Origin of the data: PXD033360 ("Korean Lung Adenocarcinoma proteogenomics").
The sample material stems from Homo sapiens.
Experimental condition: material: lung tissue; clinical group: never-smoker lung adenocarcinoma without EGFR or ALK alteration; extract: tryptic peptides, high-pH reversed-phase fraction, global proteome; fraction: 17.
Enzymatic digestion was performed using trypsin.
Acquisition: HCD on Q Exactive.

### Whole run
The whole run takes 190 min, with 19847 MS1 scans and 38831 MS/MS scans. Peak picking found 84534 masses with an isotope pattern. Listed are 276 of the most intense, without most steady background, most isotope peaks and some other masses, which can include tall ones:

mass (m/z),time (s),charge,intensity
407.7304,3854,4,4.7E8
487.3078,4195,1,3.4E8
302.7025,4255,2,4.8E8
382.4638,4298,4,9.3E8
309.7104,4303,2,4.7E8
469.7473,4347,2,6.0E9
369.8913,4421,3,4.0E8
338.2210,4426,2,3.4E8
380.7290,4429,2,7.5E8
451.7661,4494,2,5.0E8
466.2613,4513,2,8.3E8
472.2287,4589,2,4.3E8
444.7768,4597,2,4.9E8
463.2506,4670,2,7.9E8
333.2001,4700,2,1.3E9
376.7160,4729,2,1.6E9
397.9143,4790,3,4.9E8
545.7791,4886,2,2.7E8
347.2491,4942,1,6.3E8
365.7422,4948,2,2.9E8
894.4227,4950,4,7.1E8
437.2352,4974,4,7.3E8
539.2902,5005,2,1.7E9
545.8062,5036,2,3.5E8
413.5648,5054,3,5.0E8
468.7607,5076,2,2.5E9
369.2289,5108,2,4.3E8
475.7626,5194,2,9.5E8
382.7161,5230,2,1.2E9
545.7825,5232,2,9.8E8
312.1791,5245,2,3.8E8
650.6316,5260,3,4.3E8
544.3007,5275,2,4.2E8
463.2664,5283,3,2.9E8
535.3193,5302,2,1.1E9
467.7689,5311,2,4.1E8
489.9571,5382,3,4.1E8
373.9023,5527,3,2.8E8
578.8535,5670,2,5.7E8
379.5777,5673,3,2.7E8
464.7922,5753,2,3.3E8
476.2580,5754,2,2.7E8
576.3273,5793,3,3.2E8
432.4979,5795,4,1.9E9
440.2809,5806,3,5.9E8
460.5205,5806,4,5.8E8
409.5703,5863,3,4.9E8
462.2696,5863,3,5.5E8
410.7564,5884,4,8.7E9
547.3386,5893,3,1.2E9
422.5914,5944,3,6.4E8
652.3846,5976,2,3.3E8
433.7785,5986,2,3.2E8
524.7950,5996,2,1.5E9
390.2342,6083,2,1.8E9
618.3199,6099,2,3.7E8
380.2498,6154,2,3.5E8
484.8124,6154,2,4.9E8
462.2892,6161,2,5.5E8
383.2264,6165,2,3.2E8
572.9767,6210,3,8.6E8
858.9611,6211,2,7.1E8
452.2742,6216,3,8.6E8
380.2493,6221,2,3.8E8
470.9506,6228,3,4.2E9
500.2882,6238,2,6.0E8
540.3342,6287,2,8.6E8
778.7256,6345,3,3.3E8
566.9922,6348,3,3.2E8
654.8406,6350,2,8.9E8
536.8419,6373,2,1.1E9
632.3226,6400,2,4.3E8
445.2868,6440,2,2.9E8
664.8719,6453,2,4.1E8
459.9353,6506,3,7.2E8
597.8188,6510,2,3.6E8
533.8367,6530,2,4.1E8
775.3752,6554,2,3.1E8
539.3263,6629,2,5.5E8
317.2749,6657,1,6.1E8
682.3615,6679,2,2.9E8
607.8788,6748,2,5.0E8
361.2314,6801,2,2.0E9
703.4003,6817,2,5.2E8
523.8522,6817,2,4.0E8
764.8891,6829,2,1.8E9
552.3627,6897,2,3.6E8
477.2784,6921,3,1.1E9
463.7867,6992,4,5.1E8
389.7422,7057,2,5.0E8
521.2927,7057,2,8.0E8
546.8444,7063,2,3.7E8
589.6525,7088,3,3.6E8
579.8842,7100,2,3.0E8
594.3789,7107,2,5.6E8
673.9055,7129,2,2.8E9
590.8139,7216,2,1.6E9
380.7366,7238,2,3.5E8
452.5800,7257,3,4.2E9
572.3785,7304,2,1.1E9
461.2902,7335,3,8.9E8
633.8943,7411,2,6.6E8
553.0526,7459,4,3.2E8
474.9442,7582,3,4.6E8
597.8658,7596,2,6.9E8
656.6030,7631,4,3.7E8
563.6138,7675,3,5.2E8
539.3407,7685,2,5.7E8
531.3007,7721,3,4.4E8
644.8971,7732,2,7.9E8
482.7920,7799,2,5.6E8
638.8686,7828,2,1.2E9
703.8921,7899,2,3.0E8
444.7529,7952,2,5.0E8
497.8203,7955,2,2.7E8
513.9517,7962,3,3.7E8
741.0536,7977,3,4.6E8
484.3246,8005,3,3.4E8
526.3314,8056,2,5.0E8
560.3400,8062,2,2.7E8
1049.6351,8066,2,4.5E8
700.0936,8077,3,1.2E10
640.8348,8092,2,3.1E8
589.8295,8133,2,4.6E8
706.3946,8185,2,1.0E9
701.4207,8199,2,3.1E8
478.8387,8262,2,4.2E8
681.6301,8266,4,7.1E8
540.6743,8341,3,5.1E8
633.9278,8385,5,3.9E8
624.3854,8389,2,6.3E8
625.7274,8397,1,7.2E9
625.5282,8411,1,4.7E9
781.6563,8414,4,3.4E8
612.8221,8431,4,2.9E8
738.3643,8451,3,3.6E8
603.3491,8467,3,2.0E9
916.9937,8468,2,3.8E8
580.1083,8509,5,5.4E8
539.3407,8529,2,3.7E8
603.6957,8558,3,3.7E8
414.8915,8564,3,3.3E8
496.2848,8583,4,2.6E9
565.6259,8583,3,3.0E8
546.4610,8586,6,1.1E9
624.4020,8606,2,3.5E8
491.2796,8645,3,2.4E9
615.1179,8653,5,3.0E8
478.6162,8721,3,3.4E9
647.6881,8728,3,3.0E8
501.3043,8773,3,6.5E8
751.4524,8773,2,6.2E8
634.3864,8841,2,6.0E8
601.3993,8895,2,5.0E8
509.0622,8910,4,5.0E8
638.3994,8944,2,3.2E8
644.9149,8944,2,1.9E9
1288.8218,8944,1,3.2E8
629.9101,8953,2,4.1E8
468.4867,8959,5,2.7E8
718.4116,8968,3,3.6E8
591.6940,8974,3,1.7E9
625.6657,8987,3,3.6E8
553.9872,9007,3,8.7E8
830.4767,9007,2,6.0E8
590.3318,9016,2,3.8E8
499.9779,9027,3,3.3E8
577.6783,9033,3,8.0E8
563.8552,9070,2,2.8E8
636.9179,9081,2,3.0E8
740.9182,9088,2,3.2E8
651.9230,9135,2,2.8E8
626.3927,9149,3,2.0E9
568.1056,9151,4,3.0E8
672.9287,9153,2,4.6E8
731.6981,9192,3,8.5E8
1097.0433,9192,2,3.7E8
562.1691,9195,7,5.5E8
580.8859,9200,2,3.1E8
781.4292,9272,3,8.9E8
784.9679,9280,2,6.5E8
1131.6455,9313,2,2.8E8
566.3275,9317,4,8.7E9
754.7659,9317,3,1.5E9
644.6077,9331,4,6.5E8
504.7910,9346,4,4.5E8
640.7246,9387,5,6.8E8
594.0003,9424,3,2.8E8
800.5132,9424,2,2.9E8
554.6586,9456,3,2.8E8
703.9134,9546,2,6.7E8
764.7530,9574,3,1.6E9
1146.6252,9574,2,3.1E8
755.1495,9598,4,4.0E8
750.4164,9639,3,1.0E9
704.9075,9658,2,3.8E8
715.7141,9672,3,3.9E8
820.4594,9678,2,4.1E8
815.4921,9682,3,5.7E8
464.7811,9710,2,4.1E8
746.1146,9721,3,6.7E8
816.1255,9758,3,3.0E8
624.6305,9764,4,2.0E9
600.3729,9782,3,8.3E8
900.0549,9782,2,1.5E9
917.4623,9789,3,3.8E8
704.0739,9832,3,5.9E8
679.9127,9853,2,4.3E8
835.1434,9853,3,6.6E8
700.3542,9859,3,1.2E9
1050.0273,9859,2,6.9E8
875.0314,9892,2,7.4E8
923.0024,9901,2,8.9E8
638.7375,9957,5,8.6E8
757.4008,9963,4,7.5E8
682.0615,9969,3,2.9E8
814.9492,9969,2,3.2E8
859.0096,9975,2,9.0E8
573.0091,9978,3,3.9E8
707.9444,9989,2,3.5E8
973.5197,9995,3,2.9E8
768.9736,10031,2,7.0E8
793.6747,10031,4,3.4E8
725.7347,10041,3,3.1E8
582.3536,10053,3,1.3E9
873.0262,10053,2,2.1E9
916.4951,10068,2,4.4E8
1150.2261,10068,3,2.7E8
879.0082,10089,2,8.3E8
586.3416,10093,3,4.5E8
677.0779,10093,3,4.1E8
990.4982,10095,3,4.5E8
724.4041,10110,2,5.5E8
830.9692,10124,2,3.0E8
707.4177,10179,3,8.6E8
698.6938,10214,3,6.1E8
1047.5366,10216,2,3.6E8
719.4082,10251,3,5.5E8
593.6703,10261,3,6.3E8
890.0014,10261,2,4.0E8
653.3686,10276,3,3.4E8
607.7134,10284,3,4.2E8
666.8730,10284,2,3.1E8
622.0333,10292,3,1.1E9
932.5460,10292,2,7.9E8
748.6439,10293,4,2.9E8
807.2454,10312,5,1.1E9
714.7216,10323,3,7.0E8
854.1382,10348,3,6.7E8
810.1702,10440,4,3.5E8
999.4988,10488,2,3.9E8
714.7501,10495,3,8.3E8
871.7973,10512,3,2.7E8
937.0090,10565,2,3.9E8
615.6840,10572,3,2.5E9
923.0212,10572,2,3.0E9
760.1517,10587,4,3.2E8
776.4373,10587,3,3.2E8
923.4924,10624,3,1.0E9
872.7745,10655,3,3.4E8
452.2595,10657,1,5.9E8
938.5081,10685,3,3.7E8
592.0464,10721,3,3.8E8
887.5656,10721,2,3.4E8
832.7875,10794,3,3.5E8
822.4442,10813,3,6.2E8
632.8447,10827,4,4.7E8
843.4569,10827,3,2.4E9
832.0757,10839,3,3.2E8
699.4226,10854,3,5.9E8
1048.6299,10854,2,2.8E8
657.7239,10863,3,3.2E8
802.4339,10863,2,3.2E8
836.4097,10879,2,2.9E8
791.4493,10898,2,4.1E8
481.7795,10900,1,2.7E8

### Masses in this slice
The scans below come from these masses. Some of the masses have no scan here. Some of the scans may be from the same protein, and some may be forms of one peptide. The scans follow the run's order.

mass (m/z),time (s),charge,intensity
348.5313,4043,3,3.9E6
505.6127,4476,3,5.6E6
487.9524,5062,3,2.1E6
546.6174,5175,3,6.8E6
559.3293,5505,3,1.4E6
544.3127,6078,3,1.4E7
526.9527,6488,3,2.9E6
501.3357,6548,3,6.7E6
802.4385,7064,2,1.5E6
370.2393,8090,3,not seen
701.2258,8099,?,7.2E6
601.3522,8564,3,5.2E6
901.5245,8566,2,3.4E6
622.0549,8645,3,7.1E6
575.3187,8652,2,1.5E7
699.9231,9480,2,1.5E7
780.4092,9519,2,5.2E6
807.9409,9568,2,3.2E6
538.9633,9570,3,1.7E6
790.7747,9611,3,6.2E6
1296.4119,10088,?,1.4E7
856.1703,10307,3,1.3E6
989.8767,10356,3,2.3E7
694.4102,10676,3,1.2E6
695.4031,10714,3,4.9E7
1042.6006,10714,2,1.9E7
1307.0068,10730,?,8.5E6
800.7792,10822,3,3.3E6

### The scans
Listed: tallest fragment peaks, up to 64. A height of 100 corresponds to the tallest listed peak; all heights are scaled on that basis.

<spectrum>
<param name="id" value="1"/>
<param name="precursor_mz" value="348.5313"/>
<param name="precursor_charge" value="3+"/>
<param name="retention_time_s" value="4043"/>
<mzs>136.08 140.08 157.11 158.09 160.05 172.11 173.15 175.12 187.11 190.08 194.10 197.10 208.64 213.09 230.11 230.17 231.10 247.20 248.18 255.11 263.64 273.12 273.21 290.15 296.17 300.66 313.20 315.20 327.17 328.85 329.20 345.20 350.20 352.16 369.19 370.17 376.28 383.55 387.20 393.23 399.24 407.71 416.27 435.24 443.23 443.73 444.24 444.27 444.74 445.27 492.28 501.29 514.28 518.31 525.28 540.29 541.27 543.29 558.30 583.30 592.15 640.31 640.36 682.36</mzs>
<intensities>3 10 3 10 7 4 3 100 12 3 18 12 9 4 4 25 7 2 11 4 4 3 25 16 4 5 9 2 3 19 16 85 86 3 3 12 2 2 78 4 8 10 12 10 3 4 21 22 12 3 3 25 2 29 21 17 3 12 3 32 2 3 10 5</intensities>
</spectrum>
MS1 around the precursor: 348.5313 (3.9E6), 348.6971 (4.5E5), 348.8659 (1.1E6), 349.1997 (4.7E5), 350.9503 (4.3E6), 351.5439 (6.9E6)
Potential peptides:
1. [+229.1629]-DVGRPDR (prob. 0.99)
From: Transgelin (TAGLN, Q01995)
Ion assignments:
175.12 y1+
350.20 y6++
345.20 b1+
387.20 y3+
583.30 y5-NH3+
501.29 b3+
230.17 intact tag
444.27 b2+
194.10 y3++
290.15 y2+
329.20 b4++
416.27 a2+
370.17 y3-NH3+
435.24 b6++
640.36 b4-NH3+
158.09 y1-NH3+
313.20 int. VGR
682.36 y6-NH3+
300.66 y5++
213.09 int. PD
263.64 y4-NH3++
369.19 y3-H2O+
273.12 y2-NH3+
157.11 y1-H2O+

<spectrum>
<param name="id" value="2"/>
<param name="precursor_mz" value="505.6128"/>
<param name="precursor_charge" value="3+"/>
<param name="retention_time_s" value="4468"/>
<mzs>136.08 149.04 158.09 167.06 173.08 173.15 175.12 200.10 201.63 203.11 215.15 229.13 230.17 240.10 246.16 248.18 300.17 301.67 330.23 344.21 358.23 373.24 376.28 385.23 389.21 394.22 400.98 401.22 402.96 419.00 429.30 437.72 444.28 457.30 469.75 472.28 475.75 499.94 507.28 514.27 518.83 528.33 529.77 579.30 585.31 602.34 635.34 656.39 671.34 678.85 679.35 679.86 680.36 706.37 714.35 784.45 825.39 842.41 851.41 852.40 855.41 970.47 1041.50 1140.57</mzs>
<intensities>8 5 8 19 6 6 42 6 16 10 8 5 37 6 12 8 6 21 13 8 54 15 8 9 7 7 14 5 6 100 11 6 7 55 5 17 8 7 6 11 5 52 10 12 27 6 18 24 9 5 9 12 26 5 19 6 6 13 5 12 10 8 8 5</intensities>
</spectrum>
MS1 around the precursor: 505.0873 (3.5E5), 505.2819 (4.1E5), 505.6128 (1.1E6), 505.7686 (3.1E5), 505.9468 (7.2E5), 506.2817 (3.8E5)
Potential peptides:
1. [+229.1629]-QVAQQEAERAR (prob. 0.99)
From: Prohibitin 1 (PHB1, P35232)
Ion assignments:
457.30 b2+
358.23 b1+
528.33 b3+
175.12 y1+
230.17 intact tag
585.31 y5-NH3+
656.39 b4+
301.67 y5++
714.35 y6-NH3+
635.34 b9++
201.63 y3++
842.41 y7-NH3+
330.23 a1+
579.30 y10++
246.16 y2+
429.30 a2+
514.27 y4-NH3+
529.77 y9++
385.23 y3-NH3+
1041.50 y9-NH3+
158.09 y1-NH3+
970.47 y8-NH3+
499.94 prec-NH3+++
200.10 int. AQ
602.34 y5+
784.45 b5+
1140.57 y10-NH3+
229.13 y2-NH3+

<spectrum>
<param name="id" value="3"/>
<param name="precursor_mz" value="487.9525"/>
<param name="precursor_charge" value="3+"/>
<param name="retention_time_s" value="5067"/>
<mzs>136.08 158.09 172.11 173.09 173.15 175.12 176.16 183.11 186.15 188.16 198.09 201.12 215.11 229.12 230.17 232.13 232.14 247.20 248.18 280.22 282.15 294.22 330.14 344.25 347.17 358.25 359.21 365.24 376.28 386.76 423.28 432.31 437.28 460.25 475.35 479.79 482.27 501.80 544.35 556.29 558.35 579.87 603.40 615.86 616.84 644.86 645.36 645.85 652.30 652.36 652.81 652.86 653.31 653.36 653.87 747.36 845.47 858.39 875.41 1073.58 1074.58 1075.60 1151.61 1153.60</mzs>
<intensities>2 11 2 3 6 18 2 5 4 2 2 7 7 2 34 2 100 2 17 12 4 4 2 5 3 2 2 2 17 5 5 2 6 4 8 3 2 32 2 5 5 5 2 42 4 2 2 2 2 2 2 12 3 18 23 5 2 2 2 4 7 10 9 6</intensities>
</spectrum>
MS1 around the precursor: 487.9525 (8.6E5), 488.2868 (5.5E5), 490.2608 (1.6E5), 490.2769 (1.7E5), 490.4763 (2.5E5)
Potential peptides:
1. [+229.1629]-K[+229.1629]QGTEIDGR (prob. 0.99)
From: Nucleolin (NCL, P19338)
Ion assignments:
232.14 y2+
615.86 b7++
230.17 intact tag
501.80 b5++
175.12 y1+
158.09 y1-NH3+
215.11 y2-NH3+
201.12 int. ID-CO
437.28 b4++
386.76 b3++
747.36 y7+
558.35 b6++
294.22 b1++
460.25 y4+
347.17 y3+
229.12 int. ID
858.39 y8-NH3+
330.14 y3-NH3+
875.41 y8+
358.25 b2++
482.27 prec-NH3+++

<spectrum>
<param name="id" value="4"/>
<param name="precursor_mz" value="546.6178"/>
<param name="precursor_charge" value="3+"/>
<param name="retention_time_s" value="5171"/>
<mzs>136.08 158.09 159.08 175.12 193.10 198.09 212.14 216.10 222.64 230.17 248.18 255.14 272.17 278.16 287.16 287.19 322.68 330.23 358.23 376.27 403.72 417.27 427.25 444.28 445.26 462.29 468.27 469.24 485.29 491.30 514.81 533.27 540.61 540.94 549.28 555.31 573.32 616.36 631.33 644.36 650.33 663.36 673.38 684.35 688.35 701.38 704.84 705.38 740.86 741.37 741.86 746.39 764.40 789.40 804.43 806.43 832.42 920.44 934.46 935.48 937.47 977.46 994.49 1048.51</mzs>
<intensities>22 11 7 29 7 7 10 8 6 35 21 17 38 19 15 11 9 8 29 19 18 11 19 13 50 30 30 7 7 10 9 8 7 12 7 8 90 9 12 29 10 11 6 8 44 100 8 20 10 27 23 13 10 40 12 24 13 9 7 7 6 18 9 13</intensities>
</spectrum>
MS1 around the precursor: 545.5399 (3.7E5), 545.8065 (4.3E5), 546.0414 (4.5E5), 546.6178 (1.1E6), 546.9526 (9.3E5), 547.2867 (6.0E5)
Potential peptides:
1. [+229.1629]-GASQAGMTGYGRPR (prob. 0.99)
From: Transgelin (TAGLN, Q01995)
Ion assignments:
701.38 b6+
573.32 b4+
445.26 b3+
688.35 y6-NH3+
789.40 y7-NH3+
272.17 y2+
230.17 intact tag
468.27 y4-NH3+
175.12 y1+
358.23 b2+
644.36 b5+
806.43 y7+
136.08 imm Y
705.38 y6+
427.25 b3-H2O+
977.46 y9-NH3+
403.72 y7++
255.14 y2-NH3+
832.42 b7+
1048.51 y10-NH3+
631.33 y5-NH3+
540.94 prec-NH3+++
804.43 a7+
417.27 a3+
287.19 b1+
158.09 y1-NH3+
994.49 y9+
616.36 a5+
920.44 y8-NH3+
533.27 y10++
684.35 b6-NH3+
216.10 int. SQ
555.31 b4-H2O+
330.23 a2+
540.61 prec-H2O+++
198.09 int. SQ-H2O
485.29 y4+
159.08 int. AS
469.24 y8++
673.38 a6+
937.47 y8+

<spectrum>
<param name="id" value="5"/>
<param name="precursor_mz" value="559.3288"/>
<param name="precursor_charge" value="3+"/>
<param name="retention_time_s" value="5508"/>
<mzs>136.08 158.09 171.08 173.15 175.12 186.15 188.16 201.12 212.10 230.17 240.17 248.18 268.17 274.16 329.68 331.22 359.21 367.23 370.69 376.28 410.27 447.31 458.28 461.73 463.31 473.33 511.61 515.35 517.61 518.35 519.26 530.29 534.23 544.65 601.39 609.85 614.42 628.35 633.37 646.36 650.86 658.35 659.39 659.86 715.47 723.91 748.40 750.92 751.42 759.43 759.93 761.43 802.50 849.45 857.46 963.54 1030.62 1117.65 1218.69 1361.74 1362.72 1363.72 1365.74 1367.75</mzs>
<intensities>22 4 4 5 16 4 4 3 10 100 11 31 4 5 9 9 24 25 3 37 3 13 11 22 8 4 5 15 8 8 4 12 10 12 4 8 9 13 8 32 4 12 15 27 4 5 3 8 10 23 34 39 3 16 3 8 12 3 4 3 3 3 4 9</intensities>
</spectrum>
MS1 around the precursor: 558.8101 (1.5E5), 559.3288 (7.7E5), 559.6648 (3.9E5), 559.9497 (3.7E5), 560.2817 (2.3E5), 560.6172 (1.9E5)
Potential peptides:
1. [+229.1629]-EVTSPNSTVRK[+229.1629] (prob. 0.99)
From: Transformation/transcription domain-associated protein (TRRAP, Q9Y4A5)
Ion assignments:
230.17 intact tag
376.28 y1+
646.36 b4+
359.21 b1+
659.39 y10++
515.35 y2-NH3+
628.35 b4-H2O+
1030.62 y7+
458.28 b2+
614.42 y3-NH3+
331.22 a1+
609.85 y9++
1218.69 y9+
715.47 y4-NH3+
650.86 b10++
857.46 b6+
410.27 y5++
802.50 y5-NH3+
1117.65 y8+

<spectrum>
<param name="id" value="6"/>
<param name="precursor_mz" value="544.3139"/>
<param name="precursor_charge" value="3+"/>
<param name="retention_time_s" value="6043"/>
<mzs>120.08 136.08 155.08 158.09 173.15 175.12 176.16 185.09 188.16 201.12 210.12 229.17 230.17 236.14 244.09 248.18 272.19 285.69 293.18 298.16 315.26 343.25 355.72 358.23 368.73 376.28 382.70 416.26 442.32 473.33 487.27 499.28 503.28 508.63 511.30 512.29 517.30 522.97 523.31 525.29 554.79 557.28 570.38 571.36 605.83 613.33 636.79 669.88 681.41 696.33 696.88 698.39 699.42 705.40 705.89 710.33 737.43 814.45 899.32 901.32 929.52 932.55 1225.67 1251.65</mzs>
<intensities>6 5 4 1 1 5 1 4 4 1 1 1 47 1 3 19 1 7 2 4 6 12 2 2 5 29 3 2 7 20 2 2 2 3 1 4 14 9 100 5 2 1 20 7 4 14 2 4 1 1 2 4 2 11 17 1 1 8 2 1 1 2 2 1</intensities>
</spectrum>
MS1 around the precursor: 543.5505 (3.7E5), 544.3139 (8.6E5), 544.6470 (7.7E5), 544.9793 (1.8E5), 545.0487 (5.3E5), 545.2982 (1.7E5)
Potential peptides:
1. [+229.1629]-EVLQDM[+15.9949]VPPK[+229.1629] via the M+1 peak (prob. 0.99)
From: Transformation/transcription domain-associated protein (TRRAP, Q9Y4A5)
Ion assignments:
230.17 intact tag
376.28 y1+
570.38 y3+
473.33 y2+
814.45 b5+
571.36 b3+
285.69 y3++
699.42 b4+
681.41 b4-H2O+

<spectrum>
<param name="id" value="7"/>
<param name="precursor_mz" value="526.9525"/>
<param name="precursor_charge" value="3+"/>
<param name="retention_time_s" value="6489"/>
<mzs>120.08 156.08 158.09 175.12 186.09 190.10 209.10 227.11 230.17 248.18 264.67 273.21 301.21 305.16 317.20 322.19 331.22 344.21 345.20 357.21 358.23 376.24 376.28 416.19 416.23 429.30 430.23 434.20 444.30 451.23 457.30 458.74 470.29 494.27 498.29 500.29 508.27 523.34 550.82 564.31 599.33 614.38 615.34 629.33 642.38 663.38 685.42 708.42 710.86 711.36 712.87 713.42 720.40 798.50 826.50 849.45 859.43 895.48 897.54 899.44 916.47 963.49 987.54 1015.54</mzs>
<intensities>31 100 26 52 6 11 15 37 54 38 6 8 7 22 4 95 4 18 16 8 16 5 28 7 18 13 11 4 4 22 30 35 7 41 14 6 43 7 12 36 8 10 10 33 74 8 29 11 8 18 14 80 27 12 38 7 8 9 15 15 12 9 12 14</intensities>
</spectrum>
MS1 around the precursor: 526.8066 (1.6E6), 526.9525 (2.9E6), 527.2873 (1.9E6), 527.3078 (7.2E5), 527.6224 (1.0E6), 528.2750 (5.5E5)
Potential peptides:
1. [+229.1629]-ERTNEGVIEFR (prob. 0.99)
From: Serine/arginine-rich splicing factor 6 (SRSF6, Q13247)
Ion assignments:
322.19 y2+
230.17 intact tag
175.12 y1+
508.27 b7++
564.31 y4+
458.74 b6++
629.33 b9++
120.08 imm F
720.40 y6+
158.09 y1-NH3+
305.16 y2-NH3+
451.23 y3+
899.44 b6-NH3+
498.29 b2-NH3+
1015.54 b7+
916.47 b6+
987.54 a7+
430.23 b5++
963.49 y8+
663.38 y5+
599.33 b3-NH3+
849.45 y7+
331.22 a1+
434.20 y3-NH3+

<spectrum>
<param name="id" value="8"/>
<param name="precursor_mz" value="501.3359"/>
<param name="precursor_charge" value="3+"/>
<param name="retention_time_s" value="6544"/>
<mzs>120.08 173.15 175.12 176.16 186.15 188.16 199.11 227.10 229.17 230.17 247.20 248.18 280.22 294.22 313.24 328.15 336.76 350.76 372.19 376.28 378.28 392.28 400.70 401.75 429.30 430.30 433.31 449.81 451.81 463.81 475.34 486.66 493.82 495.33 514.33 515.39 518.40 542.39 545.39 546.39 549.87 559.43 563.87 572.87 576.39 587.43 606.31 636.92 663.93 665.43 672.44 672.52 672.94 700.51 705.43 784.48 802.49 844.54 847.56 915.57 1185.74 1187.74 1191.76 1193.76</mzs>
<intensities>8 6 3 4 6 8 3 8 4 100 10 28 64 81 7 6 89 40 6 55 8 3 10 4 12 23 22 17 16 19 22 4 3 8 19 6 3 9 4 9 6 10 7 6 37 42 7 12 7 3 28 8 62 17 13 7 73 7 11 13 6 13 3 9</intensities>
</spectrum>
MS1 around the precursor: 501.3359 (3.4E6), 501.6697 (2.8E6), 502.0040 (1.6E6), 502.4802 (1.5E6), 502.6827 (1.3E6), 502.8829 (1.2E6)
Potential peptides:
1. [+229.1629]-K[+229.1629]IPETVK[+229.1629] (prob. 0.99)
From: Exocyst complex component 4 (EXOC4, Q96A65)
Ion assignments:
230.17 intact tag
294.22 b1++
802.49 y5+
376.28 y1+
587.43 b1+
350.76 b2++
576.39 y3+
475.34 y2+
463.81 b4++
514.33 b5++
700.51 b2+
705.43 y4+
915.57 y6+
559.43 a1+
227.10 int. PE
672.52 a2+
495.33 prec-H2O+++
784.48 y5-H2O+
563.87 b6++
328.15 int. PET
401.75 y5++
199.11 int. PE-CO

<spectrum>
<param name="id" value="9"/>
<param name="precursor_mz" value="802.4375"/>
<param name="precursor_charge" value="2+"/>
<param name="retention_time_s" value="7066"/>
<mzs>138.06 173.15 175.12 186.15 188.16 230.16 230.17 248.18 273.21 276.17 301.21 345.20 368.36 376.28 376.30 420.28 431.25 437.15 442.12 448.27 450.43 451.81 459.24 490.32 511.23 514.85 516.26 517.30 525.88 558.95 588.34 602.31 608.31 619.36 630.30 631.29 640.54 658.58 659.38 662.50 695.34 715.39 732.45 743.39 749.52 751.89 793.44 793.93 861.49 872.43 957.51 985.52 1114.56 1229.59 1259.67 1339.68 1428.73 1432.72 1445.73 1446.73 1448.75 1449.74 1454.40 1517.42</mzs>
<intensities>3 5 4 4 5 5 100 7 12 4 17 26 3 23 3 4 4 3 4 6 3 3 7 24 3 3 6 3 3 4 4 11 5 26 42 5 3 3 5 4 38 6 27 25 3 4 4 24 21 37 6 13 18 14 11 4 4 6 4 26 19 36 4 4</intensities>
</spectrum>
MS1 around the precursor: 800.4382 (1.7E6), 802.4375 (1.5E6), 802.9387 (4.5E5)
Potential peptides:
1. [+229.1629]-DNGNIELENK[+229.1629] (prob. 0.99)
From: Ubiquitin carboxyl-terminal hydrolase 16 (USP16, Q9Y5T5)
Ion assignments:
230.17 intact tag
630.30 b4+
872.43 b6+
732.45 y4+
619.36 y3+
345.20 b1+
743.39 b5+
490.32 y2+
793.93 prec-NH3++
376.28 y1+
861.49 y5+
1114.56 b8+
985.52 b7+
1259.67 y9+
602.31 a4+
459.24 b2+
516.26 b3+
715.39 a5+
431.25 y5++
793.44 prec-H2O++

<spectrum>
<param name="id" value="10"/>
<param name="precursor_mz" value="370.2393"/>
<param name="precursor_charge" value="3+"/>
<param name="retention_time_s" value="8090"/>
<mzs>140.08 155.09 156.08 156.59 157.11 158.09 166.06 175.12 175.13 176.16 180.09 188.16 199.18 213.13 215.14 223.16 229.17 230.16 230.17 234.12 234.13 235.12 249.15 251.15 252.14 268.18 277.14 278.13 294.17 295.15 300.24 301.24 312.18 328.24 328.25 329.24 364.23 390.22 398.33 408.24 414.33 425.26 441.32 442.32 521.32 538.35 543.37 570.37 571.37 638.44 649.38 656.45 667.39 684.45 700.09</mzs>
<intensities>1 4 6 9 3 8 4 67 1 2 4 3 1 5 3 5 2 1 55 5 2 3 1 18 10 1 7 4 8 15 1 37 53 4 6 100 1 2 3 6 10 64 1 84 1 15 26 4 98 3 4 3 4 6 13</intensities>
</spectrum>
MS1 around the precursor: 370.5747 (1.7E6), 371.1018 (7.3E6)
Potential peptides:
1. [+229.1629]-VLEILHR (prob. 0.60)
2. [+229.1629]-VLEIIHR (prob. 0.35)
The I/L forms fit the peaks equally well.
From: Transformation/transcription domain-associated protein (TRRAP, Q9Y4A5) (or a close relative)
Ion assignments under the best match:
329.24 b1+
571.37 b3+
442.32 b2+
175.12 y1+
425.26 y3+
230.17 intact tag
312.18 y2+
301.24 a1+
543.37 a3+
251.15 int. LH
538.35 y4+
295.15 y2-NH3+
414.33 a2+
156.59 y2++
158.09 y1-NH3+
294.17 y2-H2O+
684.45 b4+
408.24 y3-NH3+
223.16 int. LH-CO
213.13 y3++
649.38 y5-H2O+
667.39 y5+
157.11 y1-H2O+
656.45 a4+
364.23 prec-H2O+++
521.32 y4-NH3+

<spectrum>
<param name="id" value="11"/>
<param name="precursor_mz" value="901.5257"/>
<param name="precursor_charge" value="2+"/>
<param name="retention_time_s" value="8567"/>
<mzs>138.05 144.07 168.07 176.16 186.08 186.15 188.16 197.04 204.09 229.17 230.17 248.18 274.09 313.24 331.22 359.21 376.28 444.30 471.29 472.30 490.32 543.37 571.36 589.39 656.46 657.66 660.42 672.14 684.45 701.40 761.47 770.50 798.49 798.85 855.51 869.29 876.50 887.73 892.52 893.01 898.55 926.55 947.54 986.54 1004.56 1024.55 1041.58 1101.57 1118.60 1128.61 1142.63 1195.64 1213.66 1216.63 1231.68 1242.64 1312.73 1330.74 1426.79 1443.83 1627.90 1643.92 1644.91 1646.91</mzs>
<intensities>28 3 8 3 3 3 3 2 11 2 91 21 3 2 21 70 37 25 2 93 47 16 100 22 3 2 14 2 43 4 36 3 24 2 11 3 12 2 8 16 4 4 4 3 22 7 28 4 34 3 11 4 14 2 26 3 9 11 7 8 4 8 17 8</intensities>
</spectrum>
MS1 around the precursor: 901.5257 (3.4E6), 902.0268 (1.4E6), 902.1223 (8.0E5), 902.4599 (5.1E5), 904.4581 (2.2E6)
Potential peptides:
1. [+229.1629]-ELVLNGADTAVNK[+229.1629] (prob. 0.99)
From: Probable E3 ubiquitin-protein ligase HERC4 (HERC4, Q5GLZ8)
Ion assignments:
571.36 b3+
472.30 b2+
230.17 intact tag
359.21 b1+
490.32 y2+
684.45 b4+
376.28 y1+
761.47 y5+
1118.60 y9+
1041.58 b8+
1231.68 y10+
444.30 a2+
798.49 b5+
1004.56 y8+
589.39 y3+
331.22 a1+
543.37 a3+
893.01 prec-NH3++
1213.66 b10+
660.42 y4+
876.50 y6+
1142.63 b9+
855.51 b6+
1330.74 y11+
1312.73 b11+
1443.83 y12+
892.52 prec-H2O++
1024.55 b8-NH3+
1426.79 b12+
947.54 y7+
926.55 b7+
1195.64 b10-H2O+
898.55 a7+
1101.57 y9-NH3+
770.50 a5+
656.46 a4+

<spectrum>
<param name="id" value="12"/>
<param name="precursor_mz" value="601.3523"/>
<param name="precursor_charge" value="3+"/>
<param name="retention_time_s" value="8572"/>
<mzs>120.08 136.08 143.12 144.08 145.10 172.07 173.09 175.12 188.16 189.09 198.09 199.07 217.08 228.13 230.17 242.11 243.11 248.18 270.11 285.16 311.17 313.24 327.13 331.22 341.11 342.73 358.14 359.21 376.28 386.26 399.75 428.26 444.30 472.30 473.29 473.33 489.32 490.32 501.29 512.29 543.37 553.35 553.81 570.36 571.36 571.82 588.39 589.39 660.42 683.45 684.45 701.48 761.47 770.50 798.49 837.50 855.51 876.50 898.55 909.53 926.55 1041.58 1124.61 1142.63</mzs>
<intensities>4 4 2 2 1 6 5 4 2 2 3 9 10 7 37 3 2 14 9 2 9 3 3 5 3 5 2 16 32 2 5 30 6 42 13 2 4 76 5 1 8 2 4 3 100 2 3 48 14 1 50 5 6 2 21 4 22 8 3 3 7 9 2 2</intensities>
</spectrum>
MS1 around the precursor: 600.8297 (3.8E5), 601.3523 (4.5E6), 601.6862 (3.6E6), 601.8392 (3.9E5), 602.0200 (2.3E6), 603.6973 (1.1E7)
Same neutral mass as scan 11, at another charge and at about the same time. The peaks in common include that scan's b8+, b9+, y1+, y2+, y3+, y4+, y5+ and y6+.
Potential peptides:
1. [+229.1629]-ELVLNGADTAVNK[+229.1629] (prob. 0.99)
From: Probable E3 ubiquitin-protein ligase HERC4 (HERC4, Q5GLZ8)
Ion assignments:
571.36 b3+
490.32 y2+
684.45 b4+
589.39 y3+
472.30 b2+
230.17 intact tag
376.28 y1+
855.51 b6+
798.49 b5+
359.21 b1+
660.42 y4+
473.29 y2-NH3+
217.08 int. DT
1041.58 b8+
199.07 int. DT-H2O
876.50 y6+
543.37 a3+
926.55 b7+
228.13 int. LN
444.30 a2+
761.47 y5+
172.07 int. NG
173.09 int. TA
331.22 a1+
837.50 b6-H2O+
909.53 b7-NH3+
898.55 a7+
243.11 int. NGA
144.08 int. NG-CO
358.14 int. NGAD
285.16 int. LNG
189.09 int. DT-CO
1124.61 b9-H2O+
1142.63 b9+
770.50 a5+
553.35 b3-H2O+
145.10 int. TA-CO

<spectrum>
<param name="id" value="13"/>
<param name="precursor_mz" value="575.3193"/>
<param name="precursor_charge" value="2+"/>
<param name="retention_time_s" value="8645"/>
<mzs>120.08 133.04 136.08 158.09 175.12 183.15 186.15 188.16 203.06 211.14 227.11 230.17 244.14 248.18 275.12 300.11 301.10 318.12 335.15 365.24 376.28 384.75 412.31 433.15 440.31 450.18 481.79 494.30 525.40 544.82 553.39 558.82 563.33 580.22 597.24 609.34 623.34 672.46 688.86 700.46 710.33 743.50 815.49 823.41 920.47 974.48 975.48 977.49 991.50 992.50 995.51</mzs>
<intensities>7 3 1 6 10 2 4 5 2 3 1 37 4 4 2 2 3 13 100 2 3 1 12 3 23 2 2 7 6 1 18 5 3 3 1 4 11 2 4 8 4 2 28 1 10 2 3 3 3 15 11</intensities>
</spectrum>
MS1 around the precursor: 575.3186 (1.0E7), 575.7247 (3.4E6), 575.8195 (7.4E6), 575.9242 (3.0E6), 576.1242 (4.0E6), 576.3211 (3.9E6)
Potential peptides:
1. [+229.1629]-PIIFDC[+57.0215]R (prob. 0.99)
From: Prohibitin 1 (PHB1, P35232)
Ion assignments:
335.15 y2+
230.17 intact tag
815.49 b5+
440.31 b2+
553.39 b3+
318.12 y2-NH3+
412.31 a2+
175.12 y1+
700.46 b4+
120.08 imm F
525.40 a3+
158.09 y1-NH3+
710.33 y5+
133.04 imm C(cam)
433.15 y3-NH3+
580.22 y4-NH3+
672.46 a4+
450.18 y3+
823.41 y6+
597.24 y4+

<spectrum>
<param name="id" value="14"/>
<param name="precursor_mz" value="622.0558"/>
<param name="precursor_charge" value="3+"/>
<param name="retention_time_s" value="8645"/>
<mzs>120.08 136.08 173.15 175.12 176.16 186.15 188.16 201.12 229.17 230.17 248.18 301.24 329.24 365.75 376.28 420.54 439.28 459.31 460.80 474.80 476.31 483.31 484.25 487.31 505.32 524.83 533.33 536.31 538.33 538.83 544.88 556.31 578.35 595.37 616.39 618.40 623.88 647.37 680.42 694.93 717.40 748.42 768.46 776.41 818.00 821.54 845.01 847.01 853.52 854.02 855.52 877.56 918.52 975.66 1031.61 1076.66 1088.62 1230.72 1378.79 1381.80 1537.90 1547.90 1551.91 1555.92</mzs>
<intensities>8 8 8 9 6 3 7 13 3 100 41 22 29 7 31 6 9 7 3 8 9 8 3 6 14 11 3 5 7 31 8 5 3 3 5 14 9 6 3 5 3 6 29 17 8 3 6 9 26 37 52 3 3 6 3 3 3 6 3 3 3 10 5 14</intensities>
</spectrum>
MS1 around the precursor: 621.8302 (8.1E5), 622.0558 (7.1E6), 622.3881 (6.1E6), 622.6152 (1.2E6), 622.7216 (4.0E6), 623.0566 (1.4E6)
Potential peptides:
1. [+229.1629]-VFGNEIK[+229.1629]LEK[+229.1629] (prob. 0.99)
From: Nucleolin (NCL, P19338)
Ion assignments:
230.17 intact tag
376.28 y1+
768.46 y9++
329.24 b1+
301.24 a1+
776.41 b5+
618.40 y3+
505.32 y2+
476.31 b2+
623.88 b7++
120.08 imm F
544.88 y5++
647.37 b4+
748.42 a5+
487.31 y2-H2O+
975.66 y4+
616.39 prec-NH3+++
694.93 y8++
533.33 b3+
680.42 b8++

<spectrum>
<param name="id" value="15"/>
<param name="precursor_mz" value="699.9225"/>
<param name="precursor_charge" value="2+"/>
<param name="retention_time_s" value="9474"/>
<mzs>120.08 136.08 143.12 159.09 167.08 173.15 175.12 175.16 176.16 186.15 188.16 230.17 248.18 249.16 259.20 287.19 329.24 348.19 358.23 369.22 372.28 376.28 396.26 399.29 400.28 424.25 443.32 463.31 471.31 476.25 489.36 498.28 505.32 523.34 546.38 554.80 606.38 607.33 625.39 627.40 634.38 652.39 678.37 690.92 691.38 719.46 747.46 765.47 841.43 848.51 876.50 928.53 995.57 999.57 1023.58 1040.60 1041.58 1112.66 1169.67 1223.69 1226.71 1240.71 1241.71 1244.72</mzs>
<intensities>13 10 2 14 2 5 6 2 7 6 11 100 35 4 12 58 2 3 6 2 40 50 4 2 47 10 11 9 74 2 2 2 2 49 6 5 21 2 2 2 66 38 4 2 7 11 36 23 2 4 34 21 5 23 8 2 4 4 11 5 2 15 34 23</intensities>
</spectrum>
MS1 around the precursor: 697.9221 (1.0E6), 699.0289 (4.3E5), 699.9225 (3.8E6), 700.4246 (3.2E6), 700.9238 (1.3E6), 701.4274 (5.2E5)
Potential peptides:
1. [+229.1629]-GIAYIEFK[+229.1629] (prob. 0.99)
From: Nucleolin (NCL, P19338)
Ion assignments:
230.17 intact tag
471.31 b3+
634.38 b4+
287.19 b1+
376.28 y1+
523.34 y2+
400.28 b2+
372.28 a2+
652.39 y3+
747.46 b5+
876.50 b6+
765.47 y4+
999.57 y6+
606.38 a4+
928.53 y5+
120.08 imm F
259.20 a1+
719.46 a5+
443.32 a3+
136.08 imm Y
1023.58 b7+
995.57 a7+
848.51 a6+
1112.66 y7+
348.19 int. IAY
690.92 prec-H2O++

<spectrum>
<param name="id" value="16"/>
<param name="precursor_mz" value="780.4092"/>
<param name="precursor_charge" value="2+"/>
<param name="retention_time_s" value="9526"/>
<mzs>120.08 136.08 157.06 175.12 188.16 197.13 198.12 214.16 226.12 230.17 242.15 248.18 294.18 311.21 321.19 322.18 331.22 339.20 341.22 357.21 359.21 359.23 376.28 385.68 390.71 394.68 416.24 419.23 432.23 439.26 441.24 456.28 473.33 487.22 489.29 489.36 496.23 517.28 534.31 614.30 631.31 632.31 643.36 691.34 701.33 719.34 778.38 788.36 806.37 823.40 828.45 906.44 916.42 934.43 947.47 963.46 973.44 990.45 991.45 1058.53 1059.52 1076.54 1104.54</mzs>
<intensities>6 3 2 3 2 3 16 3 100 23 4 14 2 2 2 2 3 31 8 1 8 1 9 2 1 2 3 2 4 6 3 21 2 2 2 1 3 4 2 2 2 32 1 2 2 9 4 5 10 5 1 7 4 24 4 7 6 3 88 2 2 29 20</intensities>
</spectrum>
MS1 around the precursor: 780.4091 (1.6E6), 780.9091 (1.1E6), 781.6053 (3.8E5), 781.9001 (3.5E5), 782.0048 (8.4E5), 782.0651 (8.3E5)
Potential peptides:
1. [+229.1629]-EGTDSSQGIPQLV (prob. 0.99)
From: T-complex protein 1 subunit eta (CCT7, Q99832)
Ion assignments:
226.12 int. PQ
991.45 b8+
632.31 b4+
339.20 int. IPQ
1076.54 a9+
934.43 b7+
230.17 intact tag
456.28 y4+
1104.54 b9+
198.12 int. PQ-CO
806.37 b6+
719.34 b5+
341.22 y3-H2O+
359.21 b1+
906.44 a7+
963.46 a8+
439.26 y4-NH3+
973.44 b8-H2O+
788.36 b6-H2O+
916.42 b7-H2O+
778.38 a6+
517.28 b3+
242.15 int. QL
416.24 b2+
214.16 int. QL-CO
331.22 a1+
691.34 a5+
489.29 a3+
701.33 b5-H2O+
614.30 b4-H2O+
359.23 y3+

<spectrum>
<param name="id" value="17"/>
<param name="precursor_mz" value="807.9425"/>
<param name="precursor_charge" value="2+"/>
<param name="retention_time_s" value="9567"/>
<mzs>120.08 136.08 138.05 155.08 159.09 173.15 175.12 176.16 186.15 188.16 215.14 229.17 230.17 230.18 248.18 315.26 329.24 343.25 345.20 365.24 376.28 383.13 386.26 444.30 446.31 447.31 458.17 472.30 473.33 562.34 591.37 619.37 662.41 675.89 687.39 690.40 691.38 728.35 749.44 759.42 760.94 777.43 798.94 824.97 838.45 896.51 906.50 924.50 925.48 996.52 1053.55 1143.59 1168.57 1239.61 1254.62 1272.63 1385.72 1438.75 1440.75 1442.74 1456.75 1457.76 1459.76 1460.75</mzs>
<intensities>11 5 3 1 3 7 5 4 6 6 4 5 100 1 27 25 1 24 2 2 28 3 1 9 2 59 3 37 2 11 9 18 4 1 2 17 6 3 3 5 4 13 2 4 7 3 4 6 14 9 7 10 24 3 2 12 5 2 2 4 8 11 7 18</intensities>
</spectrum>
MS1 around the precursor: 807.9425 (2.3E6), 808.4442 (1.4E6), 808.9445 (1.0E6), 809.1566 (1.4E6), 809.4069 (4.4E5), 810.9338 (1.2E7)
Potential peptides:
1. [+229.1629]-IEFASFEDAK[+229.1629] (prob. 0.99)
From: Nucleolin (NCL, P19338)
Ion assignments:
230.17 intact tag
447.31 y2+
472.30 b2+
376.28 y1+
315.26 a1+
1168.57 b8+
343.25 b1+
619.37 b3+
690.40 b4+
925.48 y6+
777.43 b5+
1272.63 y9+
562.34 y3+
120.08 imm F
1143.59 y8+
996.52 y7+
444.30 a2+
591.37 a3+
838.45 y5+
1053.55 b7+
691.38 y4+
924.50 b6+
759.42 b5-H2O+
662.41 a4+
906.50 b6-H2O+
896.51 a6+
1239.61 b9+
749.44 a5+
1254.62 y9-H2O+
798.94 prec-H2O++

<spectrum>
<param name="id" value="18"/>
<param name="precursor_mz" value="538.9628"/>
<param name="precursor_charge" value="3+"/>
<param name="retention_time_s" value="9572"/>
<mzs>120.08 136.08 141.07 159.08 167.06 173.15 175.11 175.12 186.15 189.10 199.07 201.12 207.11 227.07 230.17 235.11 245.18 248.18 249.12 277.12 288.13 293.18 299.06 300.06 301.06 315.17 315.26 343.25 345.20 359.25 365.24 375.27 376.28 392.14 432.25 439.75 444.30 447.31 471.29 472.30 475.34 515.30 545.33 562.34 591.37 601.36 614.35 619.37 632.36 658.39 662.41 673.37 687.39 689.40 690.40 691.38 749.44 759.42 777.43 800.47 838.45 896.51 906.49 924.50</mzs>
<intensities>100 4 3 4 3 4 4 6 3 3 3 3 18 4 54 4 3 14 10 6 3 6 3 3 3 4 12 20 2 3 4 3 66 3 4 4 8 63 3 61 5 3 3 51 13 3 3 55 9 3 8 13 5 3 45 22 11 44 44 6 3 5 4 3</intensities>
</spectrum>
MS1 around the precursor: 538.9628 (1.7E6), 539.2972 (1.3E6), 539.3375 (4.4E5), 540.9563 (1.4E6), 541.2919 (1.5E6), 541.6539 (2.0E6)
The same neutral mass as scan 17, in a different charge state and at about the same time. The peaks in common include scan 17's b4+, b5+, b6+, y1+, y2+, y3+, y4+ and y5+.
Potential peptides:
1. [+229.1629]-IEFASFEDAK[+229.1629] (prob. 0.99)
From: Nucleolin (NCL, P19338)
Ion assignments:
120.08 imm F
376.28 y1+
447.31 y2+
472.30 b2+
619.37 b3+
230.17 intact tag
562.34 y3+
690.40 b4+
759.42 b5-H2O+
777.43 b5+
691.38 y4+
343.25 b1+
207.11 int. SF-CO
591.37 a3+
673.37 y4-H2O+
315.26 a1+
749.44 a5+
249.12 int. EF-CO
444.30 a2+
662.41 a4+
277.12 int. EF
896.51 a6+
906.49 b6-H2O+
159.08 int. AS
235.11 int. SF
601.36 b3-H2O+
141.07 int. AS-H2O
838.45 y5+
392.14 int. FED
924.50 b6+
359.25 y1-NH3+

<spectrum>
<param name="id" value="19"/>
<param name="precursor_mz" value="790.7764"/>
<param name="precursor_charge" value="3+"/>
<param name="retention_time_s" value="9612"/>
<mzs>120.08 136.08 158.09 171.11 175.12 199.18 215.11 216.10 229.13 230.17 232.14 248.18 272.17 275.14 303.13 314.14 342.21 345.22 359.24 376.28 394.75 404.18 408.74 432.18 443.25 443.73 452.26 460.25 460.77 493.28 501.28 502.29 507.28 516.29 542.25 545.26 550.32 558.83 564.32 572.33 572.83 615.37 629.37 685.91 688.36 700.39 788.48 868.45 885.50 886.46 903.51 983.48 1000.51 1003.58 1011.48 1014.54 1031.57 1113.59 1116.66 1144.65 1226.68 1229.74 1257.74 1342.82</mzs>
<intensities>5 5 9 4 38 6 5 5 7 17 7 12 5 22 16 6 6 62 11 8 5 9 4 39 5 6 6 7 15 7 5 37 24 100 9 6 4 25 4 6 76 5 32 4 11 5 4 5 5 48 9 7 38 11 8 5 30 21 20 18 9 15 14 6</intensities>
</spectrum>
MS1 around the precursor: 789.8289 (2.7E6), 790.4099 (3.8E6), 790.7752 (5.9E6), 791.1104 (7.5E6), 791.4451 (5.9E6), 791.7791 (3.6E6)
Potential peptides:
1. [+229.1629]-RETTVSQLLINPTDLDIGR (prob. 0.99)
From: Kin of IRRE-like protein 1 (KIRREL1, Q96J84)
Ion assignments:
516.29 b7++
572.83 b8++
345.22 y3+
886.46 y8+
1000.51 y9+
175.12 y1+
629.37 b9++
1031.57 b7+
507.28 b7-H2O++
1113.59 y10+
1116.66 a8+
1144.65 b8+
230.17 intact tag
1229.74 a9+
1257.74 b9+
688.36 y6+
1003.58 a7+
158.09 y1-NH3+
903.51 b6+
1226.68 y11+
542.25 int. PTDLD
983.48 y9-NH3+
232.14 y2+
460.25 y4+
443.73 y8++
452.26 b6++
314.14 int. PTD
700.39 b4-NH3+
443.25 b6-H2O++
216.10 int. SQ
885.50 b6-H2O+
215.11 y2-NH3+
868.45 y8-H2O+
1014.54 b7-NH3+
685.91 b10++
564.32 b8-NH3++
171.11 int. IG
408.74 b5++

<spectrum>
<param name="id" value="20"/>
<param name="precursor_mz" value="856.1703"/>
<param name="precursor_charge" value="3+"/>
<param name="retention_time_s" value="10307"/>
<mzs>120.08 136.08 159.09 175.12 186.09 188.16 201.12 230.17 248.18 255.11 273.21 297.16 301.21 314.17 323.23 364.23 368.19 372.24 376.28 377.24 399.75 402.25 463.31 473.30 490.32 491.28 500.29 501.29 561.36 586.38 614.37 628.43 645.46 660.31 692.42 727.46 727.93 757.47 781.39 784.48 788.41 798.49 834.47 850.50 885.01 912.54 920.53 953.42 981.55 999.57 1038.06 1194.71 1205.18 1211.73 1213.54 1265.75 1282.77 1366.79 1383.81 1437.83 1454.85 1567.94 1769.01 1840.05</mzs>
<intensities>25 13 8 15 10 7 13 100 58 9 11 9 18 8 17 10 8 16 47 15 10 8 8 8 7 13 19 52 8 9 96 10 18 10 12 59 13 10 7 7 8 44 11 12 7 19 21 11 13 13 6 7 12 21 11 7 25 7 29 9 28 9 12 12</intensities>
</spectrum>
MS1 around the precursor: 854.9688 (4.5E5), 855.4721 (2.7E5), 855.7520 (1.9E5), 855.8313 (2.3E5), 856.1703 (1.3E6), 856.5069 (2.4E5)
Potential peptides:
1. [+229.1629]-AAELIANSLATAGD[-18.0106]GLIELRK[+229.1629] (prob. 0.65)
2. [+229.1629]-AAELIANSLATAGDGLIE[-18.0106]LRK[+229.1629] (prob. 0.15)
Same sequence; the site is what is uncertain.
From: Prohibitin 1 (PHB1, P35232)
Ion assignments under the best match:
230.17 intact tag
614.37 b4+
727.46 b5+
501.29 b3+
376.28 y1+
798.49 b6+
1383.81 y11+
1454.85 y12+
1282.77 y10+
1211.73 y9+
920.53 y16++
912.54 b7+
301.21 b1+
645.46 y3+
323.23 y3++
372.24 b2+
999.57 b8+
201.12 int. SL
981.55 b8-H2O+
727.93 y12++
850.50 prec-NH3+++
692.42 y11++
1840.05 y16+
1769.01 y15+
273.21 a1+
757.47 y4-NH3+
628.43 y3-NH3+
186.09 int. AN
1567.94 y13+
1437.83 y12-NH3+
586.38 a4+
473.30 a3+
314.17 int. AEL
1194.71 y9-NH3+
1366.79 y11-NH3+
784.48 y13++
885.01 y15++
1265.75 y10-NH3+

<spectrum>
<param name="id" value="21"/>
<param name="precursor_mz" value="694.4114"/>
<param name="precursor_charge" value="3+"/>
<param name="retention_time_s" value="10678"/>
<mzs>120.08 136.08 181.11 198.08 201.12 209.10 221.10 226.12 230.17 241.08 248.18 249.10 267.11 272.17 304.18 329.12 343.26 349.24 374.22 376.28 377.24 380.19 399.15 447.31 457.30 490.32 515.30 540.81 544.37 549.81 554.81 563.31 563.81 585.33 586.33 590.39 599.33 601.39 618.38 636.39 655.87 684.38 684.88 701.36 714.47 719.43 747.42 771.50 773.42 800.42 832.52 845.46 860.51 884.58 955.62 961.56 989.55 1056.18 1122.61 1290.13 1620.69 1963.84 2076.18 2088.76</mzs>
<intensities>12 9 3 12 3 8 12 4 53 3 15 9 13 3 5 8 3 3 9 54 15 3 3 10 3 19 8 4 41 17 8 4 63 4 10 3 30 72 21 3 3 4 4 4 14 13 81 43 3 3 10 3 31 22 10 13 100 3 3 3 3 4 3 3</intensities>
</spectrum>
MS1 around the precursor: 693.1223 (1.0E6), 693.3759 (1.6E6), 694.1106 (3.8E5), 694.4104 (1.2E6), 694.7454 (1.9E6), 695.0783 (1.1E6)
Potential peptides:
1. [+229.1629]-FIQEIEHALGLGPAK[+229.1629] (prob. 0.99)
From: Exocyst complex component 4 (EXOC4, Q96A65)
Ion assignments:
989.55 b6+
747.42 b4+
601.39 y4+
563.81 b7++
376.28 y1+
230.17 intact tag
771.50 y6+
544.37 y3+
860.51 b5+
599.33 b8++
884.58 y7+
618.38 b3+
490.32 b2+
377.24 b1+
714.47 y5+
961.56 a6+
267.11 int. EH
719.43 a4+
120.08 imm F
832.52 a5+
447.31 y2+
955.62 y8+
249.10 int. EH-H2O
209.10 int. HA
554.81 b7-H2O++
226.12 int. GPA
684.88 b10++ isotope
684.38 b10++
181.11 int. HA-CO
655.87 b9++
349.24 a1+
590.39 a3+
380.19 int. IEH

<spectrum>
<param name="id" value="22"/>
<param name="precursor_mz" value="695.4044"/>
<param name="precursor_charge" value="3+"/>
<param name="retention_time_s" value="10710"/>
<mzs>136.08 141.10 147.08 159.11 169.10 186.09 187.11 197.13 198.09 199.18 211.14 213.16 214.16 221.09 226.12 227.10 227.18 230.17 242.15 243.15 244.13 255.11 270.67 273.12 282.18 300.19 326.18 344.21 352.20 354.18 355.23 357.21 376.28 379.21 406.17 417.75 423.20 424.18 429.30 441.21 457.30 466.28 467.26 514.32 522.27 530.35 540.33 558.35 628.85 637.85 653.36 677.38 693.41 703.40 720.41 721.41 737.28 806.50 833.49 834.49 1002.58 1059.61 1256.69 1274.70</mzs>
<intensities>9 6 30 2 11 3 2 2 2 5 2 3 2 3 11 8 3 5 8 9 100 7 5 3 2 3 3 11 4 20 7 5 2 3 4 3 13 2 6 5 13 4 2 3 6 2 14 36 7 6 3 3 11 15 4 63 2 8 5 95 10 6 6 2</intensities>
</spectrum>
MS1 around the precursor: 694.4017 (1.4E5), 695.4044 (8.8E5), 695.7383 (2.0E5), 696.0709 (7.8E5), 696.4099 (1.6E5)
Potential peptides:
1. [+229.1629]-NITYLPAGQSVLLQLPQ (prob. 0.99)
From: Prohibitin 1 (PHB1, P35232)
Ion assignments:
244.13 y2+
834.49 b5+
721.41 b4+
558.35 b3+
147.08 y1+
354.18 int. PAGQ
703.40 b4-H2O+
540.33 b3-H2O+
457.30 b2+
693.41 a4+
169.10 int. PA
344.21 b1+
226.12 y2-H2O+
1002.58 b7+
136.08 imm Y
227.10 y2-NH3+
242.15 int. LQ
806.50 a5+
355.23 int. LLQ
255.11 int. GQS-H2O
429.30 a2+
1059.61 b8+
141.10 int. PA-CO
1256.69 b10-H2O+
357.21 y3+
441.21 int. PAGQS
230.17 intact tag
199.18 int. LL-CO
300.19 int. SVL
227.18 int. LL
273.12 int. GQS
213.16 int. VL
186.09 int. GQ
211.14 int. LP
187.11 int. SV
1274.70 b10+
282.18 int. LPA
530.35 a3+
159.11 int. SV-CO
467.26 y4-H2O+
214.16 int. LQ-CO

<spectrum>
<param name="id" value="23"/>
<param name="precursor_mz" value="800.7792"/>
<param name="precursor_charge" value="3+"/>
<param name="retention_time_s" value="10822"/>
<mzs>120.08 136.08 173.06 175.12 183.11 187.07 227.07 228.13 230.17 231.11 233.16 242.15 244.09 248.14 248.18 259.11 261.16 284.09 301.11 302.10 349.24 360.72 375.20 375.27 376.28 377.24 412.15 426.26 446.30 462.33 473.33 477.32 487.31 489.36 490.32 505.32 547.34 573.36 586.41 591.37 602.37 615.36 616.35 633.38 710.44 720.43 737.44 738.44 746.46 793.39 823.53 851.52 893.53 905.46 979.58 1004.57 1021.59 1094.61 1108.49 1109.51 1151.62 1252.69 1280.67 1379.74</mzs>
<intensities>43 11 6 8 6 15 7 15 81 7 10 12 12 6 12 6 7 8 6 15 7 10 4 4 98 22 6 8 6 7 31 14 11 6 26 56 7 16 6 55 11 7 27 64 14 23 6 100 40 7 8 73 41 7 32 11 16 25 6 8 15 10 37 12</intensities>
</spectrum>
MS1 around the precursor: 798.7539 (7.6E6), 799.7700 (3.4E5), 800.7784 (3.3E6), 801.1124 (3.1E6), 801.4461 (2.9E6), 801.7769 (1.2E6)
Potential peptides:
1. [+229.1629]-FLTFLQDGEVQFLQEK[+229.1629] (prob. 0.99)
From: Transformation/transcription domain-associated protein (TRRAP, Q9Y4A5)
Ion assignments:
738.44 b4+
376.28 y1+
230.17 intact tag
851.52 b5+
633.38 y3+
505.32 y2+
591.37 b3+
120.08 imm F
893.53 y5+
746.46 y4+
1280.67 b9+
979.58 b6+
616.35 y3-NH3+
490.32 b2+
1094.61 b7+
720.43 b4-H2O+
377.24 b1+
1021.59 y6+
573.36 b3-H2O+
302.10 int. DGE
1151.62 b8+
228.13 int. VQ
187.07 int. GE
710.44 a4+
242.15 int. LQ
244.09 int. QD
1379.74 b10+
1004.57 y6-NH3+
487.31 y2-H2O+
233.16 int. FL-CO
284.09 int. DGE-H2O
823.53 a5+
349.24 a1+
462.33 a2+
261.16 int. FL
615.36 y3-H2O+
301.11 int. QDG
173.06 int. DG
375.20 int. VQF

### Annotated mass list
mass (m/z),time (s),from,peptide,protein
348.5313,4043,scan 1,[+229.1629]-DVGRPDR,TAGLN
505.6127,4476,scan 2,[+229.1629]-QVAQQEAERAR,PHB1
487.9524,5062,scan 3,[+229.1629]-K[+229.1629]QGTEIDGR,NCL
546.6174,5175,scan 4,[+229.1629]-GASQAGMTGYGRPR,TAGLN
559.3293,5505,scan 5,[+229.1629]-EVTSPNSTVRK[+229.1629],TRRAP
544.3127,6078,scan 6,[+229.1629]-EVLQDM[+15.9949]VPPK[+229.1629] via the M+1 peak,TRRAP
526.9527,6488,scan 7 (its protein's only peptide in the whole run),[+229.1629]-ERTNEGVIEFR,SRSF6 (rests on one peptide)
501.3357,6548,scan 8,[+229.1629]-K[+229.1629]IPETVK[+229.1629],EXOC4
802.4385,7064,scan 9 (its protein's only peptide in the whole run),[+229.1629]-DNGNIELENK[+229.1629],USP16 (rests on one peptide)
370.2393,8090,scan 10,[+229.1629]-VLEILHR (I or L uncertain),TRRAP (or a close relative)
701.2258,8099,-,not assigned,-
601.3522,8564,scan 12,[+229.1629]-ELVLNGADTAVNK[+229.1629],HERC4
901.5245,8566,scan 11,[+229.1629]-ELVLNGADTAVNK[+229.1629],HERC4
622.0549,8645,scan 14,[+229.1629]-VFGNEIK[+229.1629]LEK[+229.1629],NCL
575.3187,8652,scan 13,[+229.1629]-PIIFDC[+57.0215]R,PHB1
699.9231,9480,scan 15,[+229.1629]-GIAYIEFK[+229.1629],NCL
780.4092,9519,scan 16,[+229.1629]-EGTDSSQGIPQLV,CCT7
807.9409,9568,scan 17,[+229.1629]-IEFASFEDAK[+229.1629],NCL
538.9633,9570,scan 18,[+229.1629]-IEFASFEDAK[+229.1629],NCL
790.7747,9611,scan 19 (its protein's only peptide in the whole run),[+229.1629]-RETTVSQLLINPTDLDIGR,KIRREL1 (rests on one peptide)
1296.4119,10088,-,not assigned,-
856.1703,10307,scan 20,[+229.1629]-AAELIANSLATAGD[-18.0106]GLIELRK[+229.1629] (site uncertain),PHB1
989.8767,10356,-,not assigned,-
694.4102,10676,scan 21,[+229.1629]-FIQEIEHALGLGPAK[+229.1629],EXOC4
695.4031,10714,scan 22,[+229.1629]-NITYLPAGQSVLLQLPQ,PHB1
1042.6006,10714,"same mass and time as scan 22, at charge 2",[+229.1629]-NITYLPAGQSVLLQLPQ,PHB1
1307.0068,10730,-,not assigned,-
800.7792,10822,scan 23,[+229.1629]-FLTFLQDGEVQFLQEK[+229.1629],TRRAP

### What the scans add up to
- Scans 1 and 4: 2 peptides of Transgelin (TAGLN, Q01995). These scans cover residues 41-47 and 184-197 of its 201 residues.
- Scans 2, 13, 20 and 22: 4 peptides of Prohibitin 1 (PHB1, P35232). These scans cover residues 64-70, 187-197, 220-240 and 256-272 of its 272 residues.
- Scans 3, 14, 15, 17 and 18: 4 peptides of Nucleolin (NCL, P19338). These scans cover residues 371-380, 430-437, 449-457 and 528-537 of its 710 residues.
- Scans 5, 6, 10 and 23: 4 peptides of Transformation/transcription domain-associated protein (TRRAP, Q9Y4A5). These scans cover residues 69-84, 93-99, 1248-1258 and 1284-1293 of its 3859 residues. 1 of the peptides could also come from a close relative.
- Scans 8 and 21: 2 peptides of Exocyst complex component 4 (EXOC4, Q96A65). These scans cover residues 291-297 and 506-520 of its 974 residues.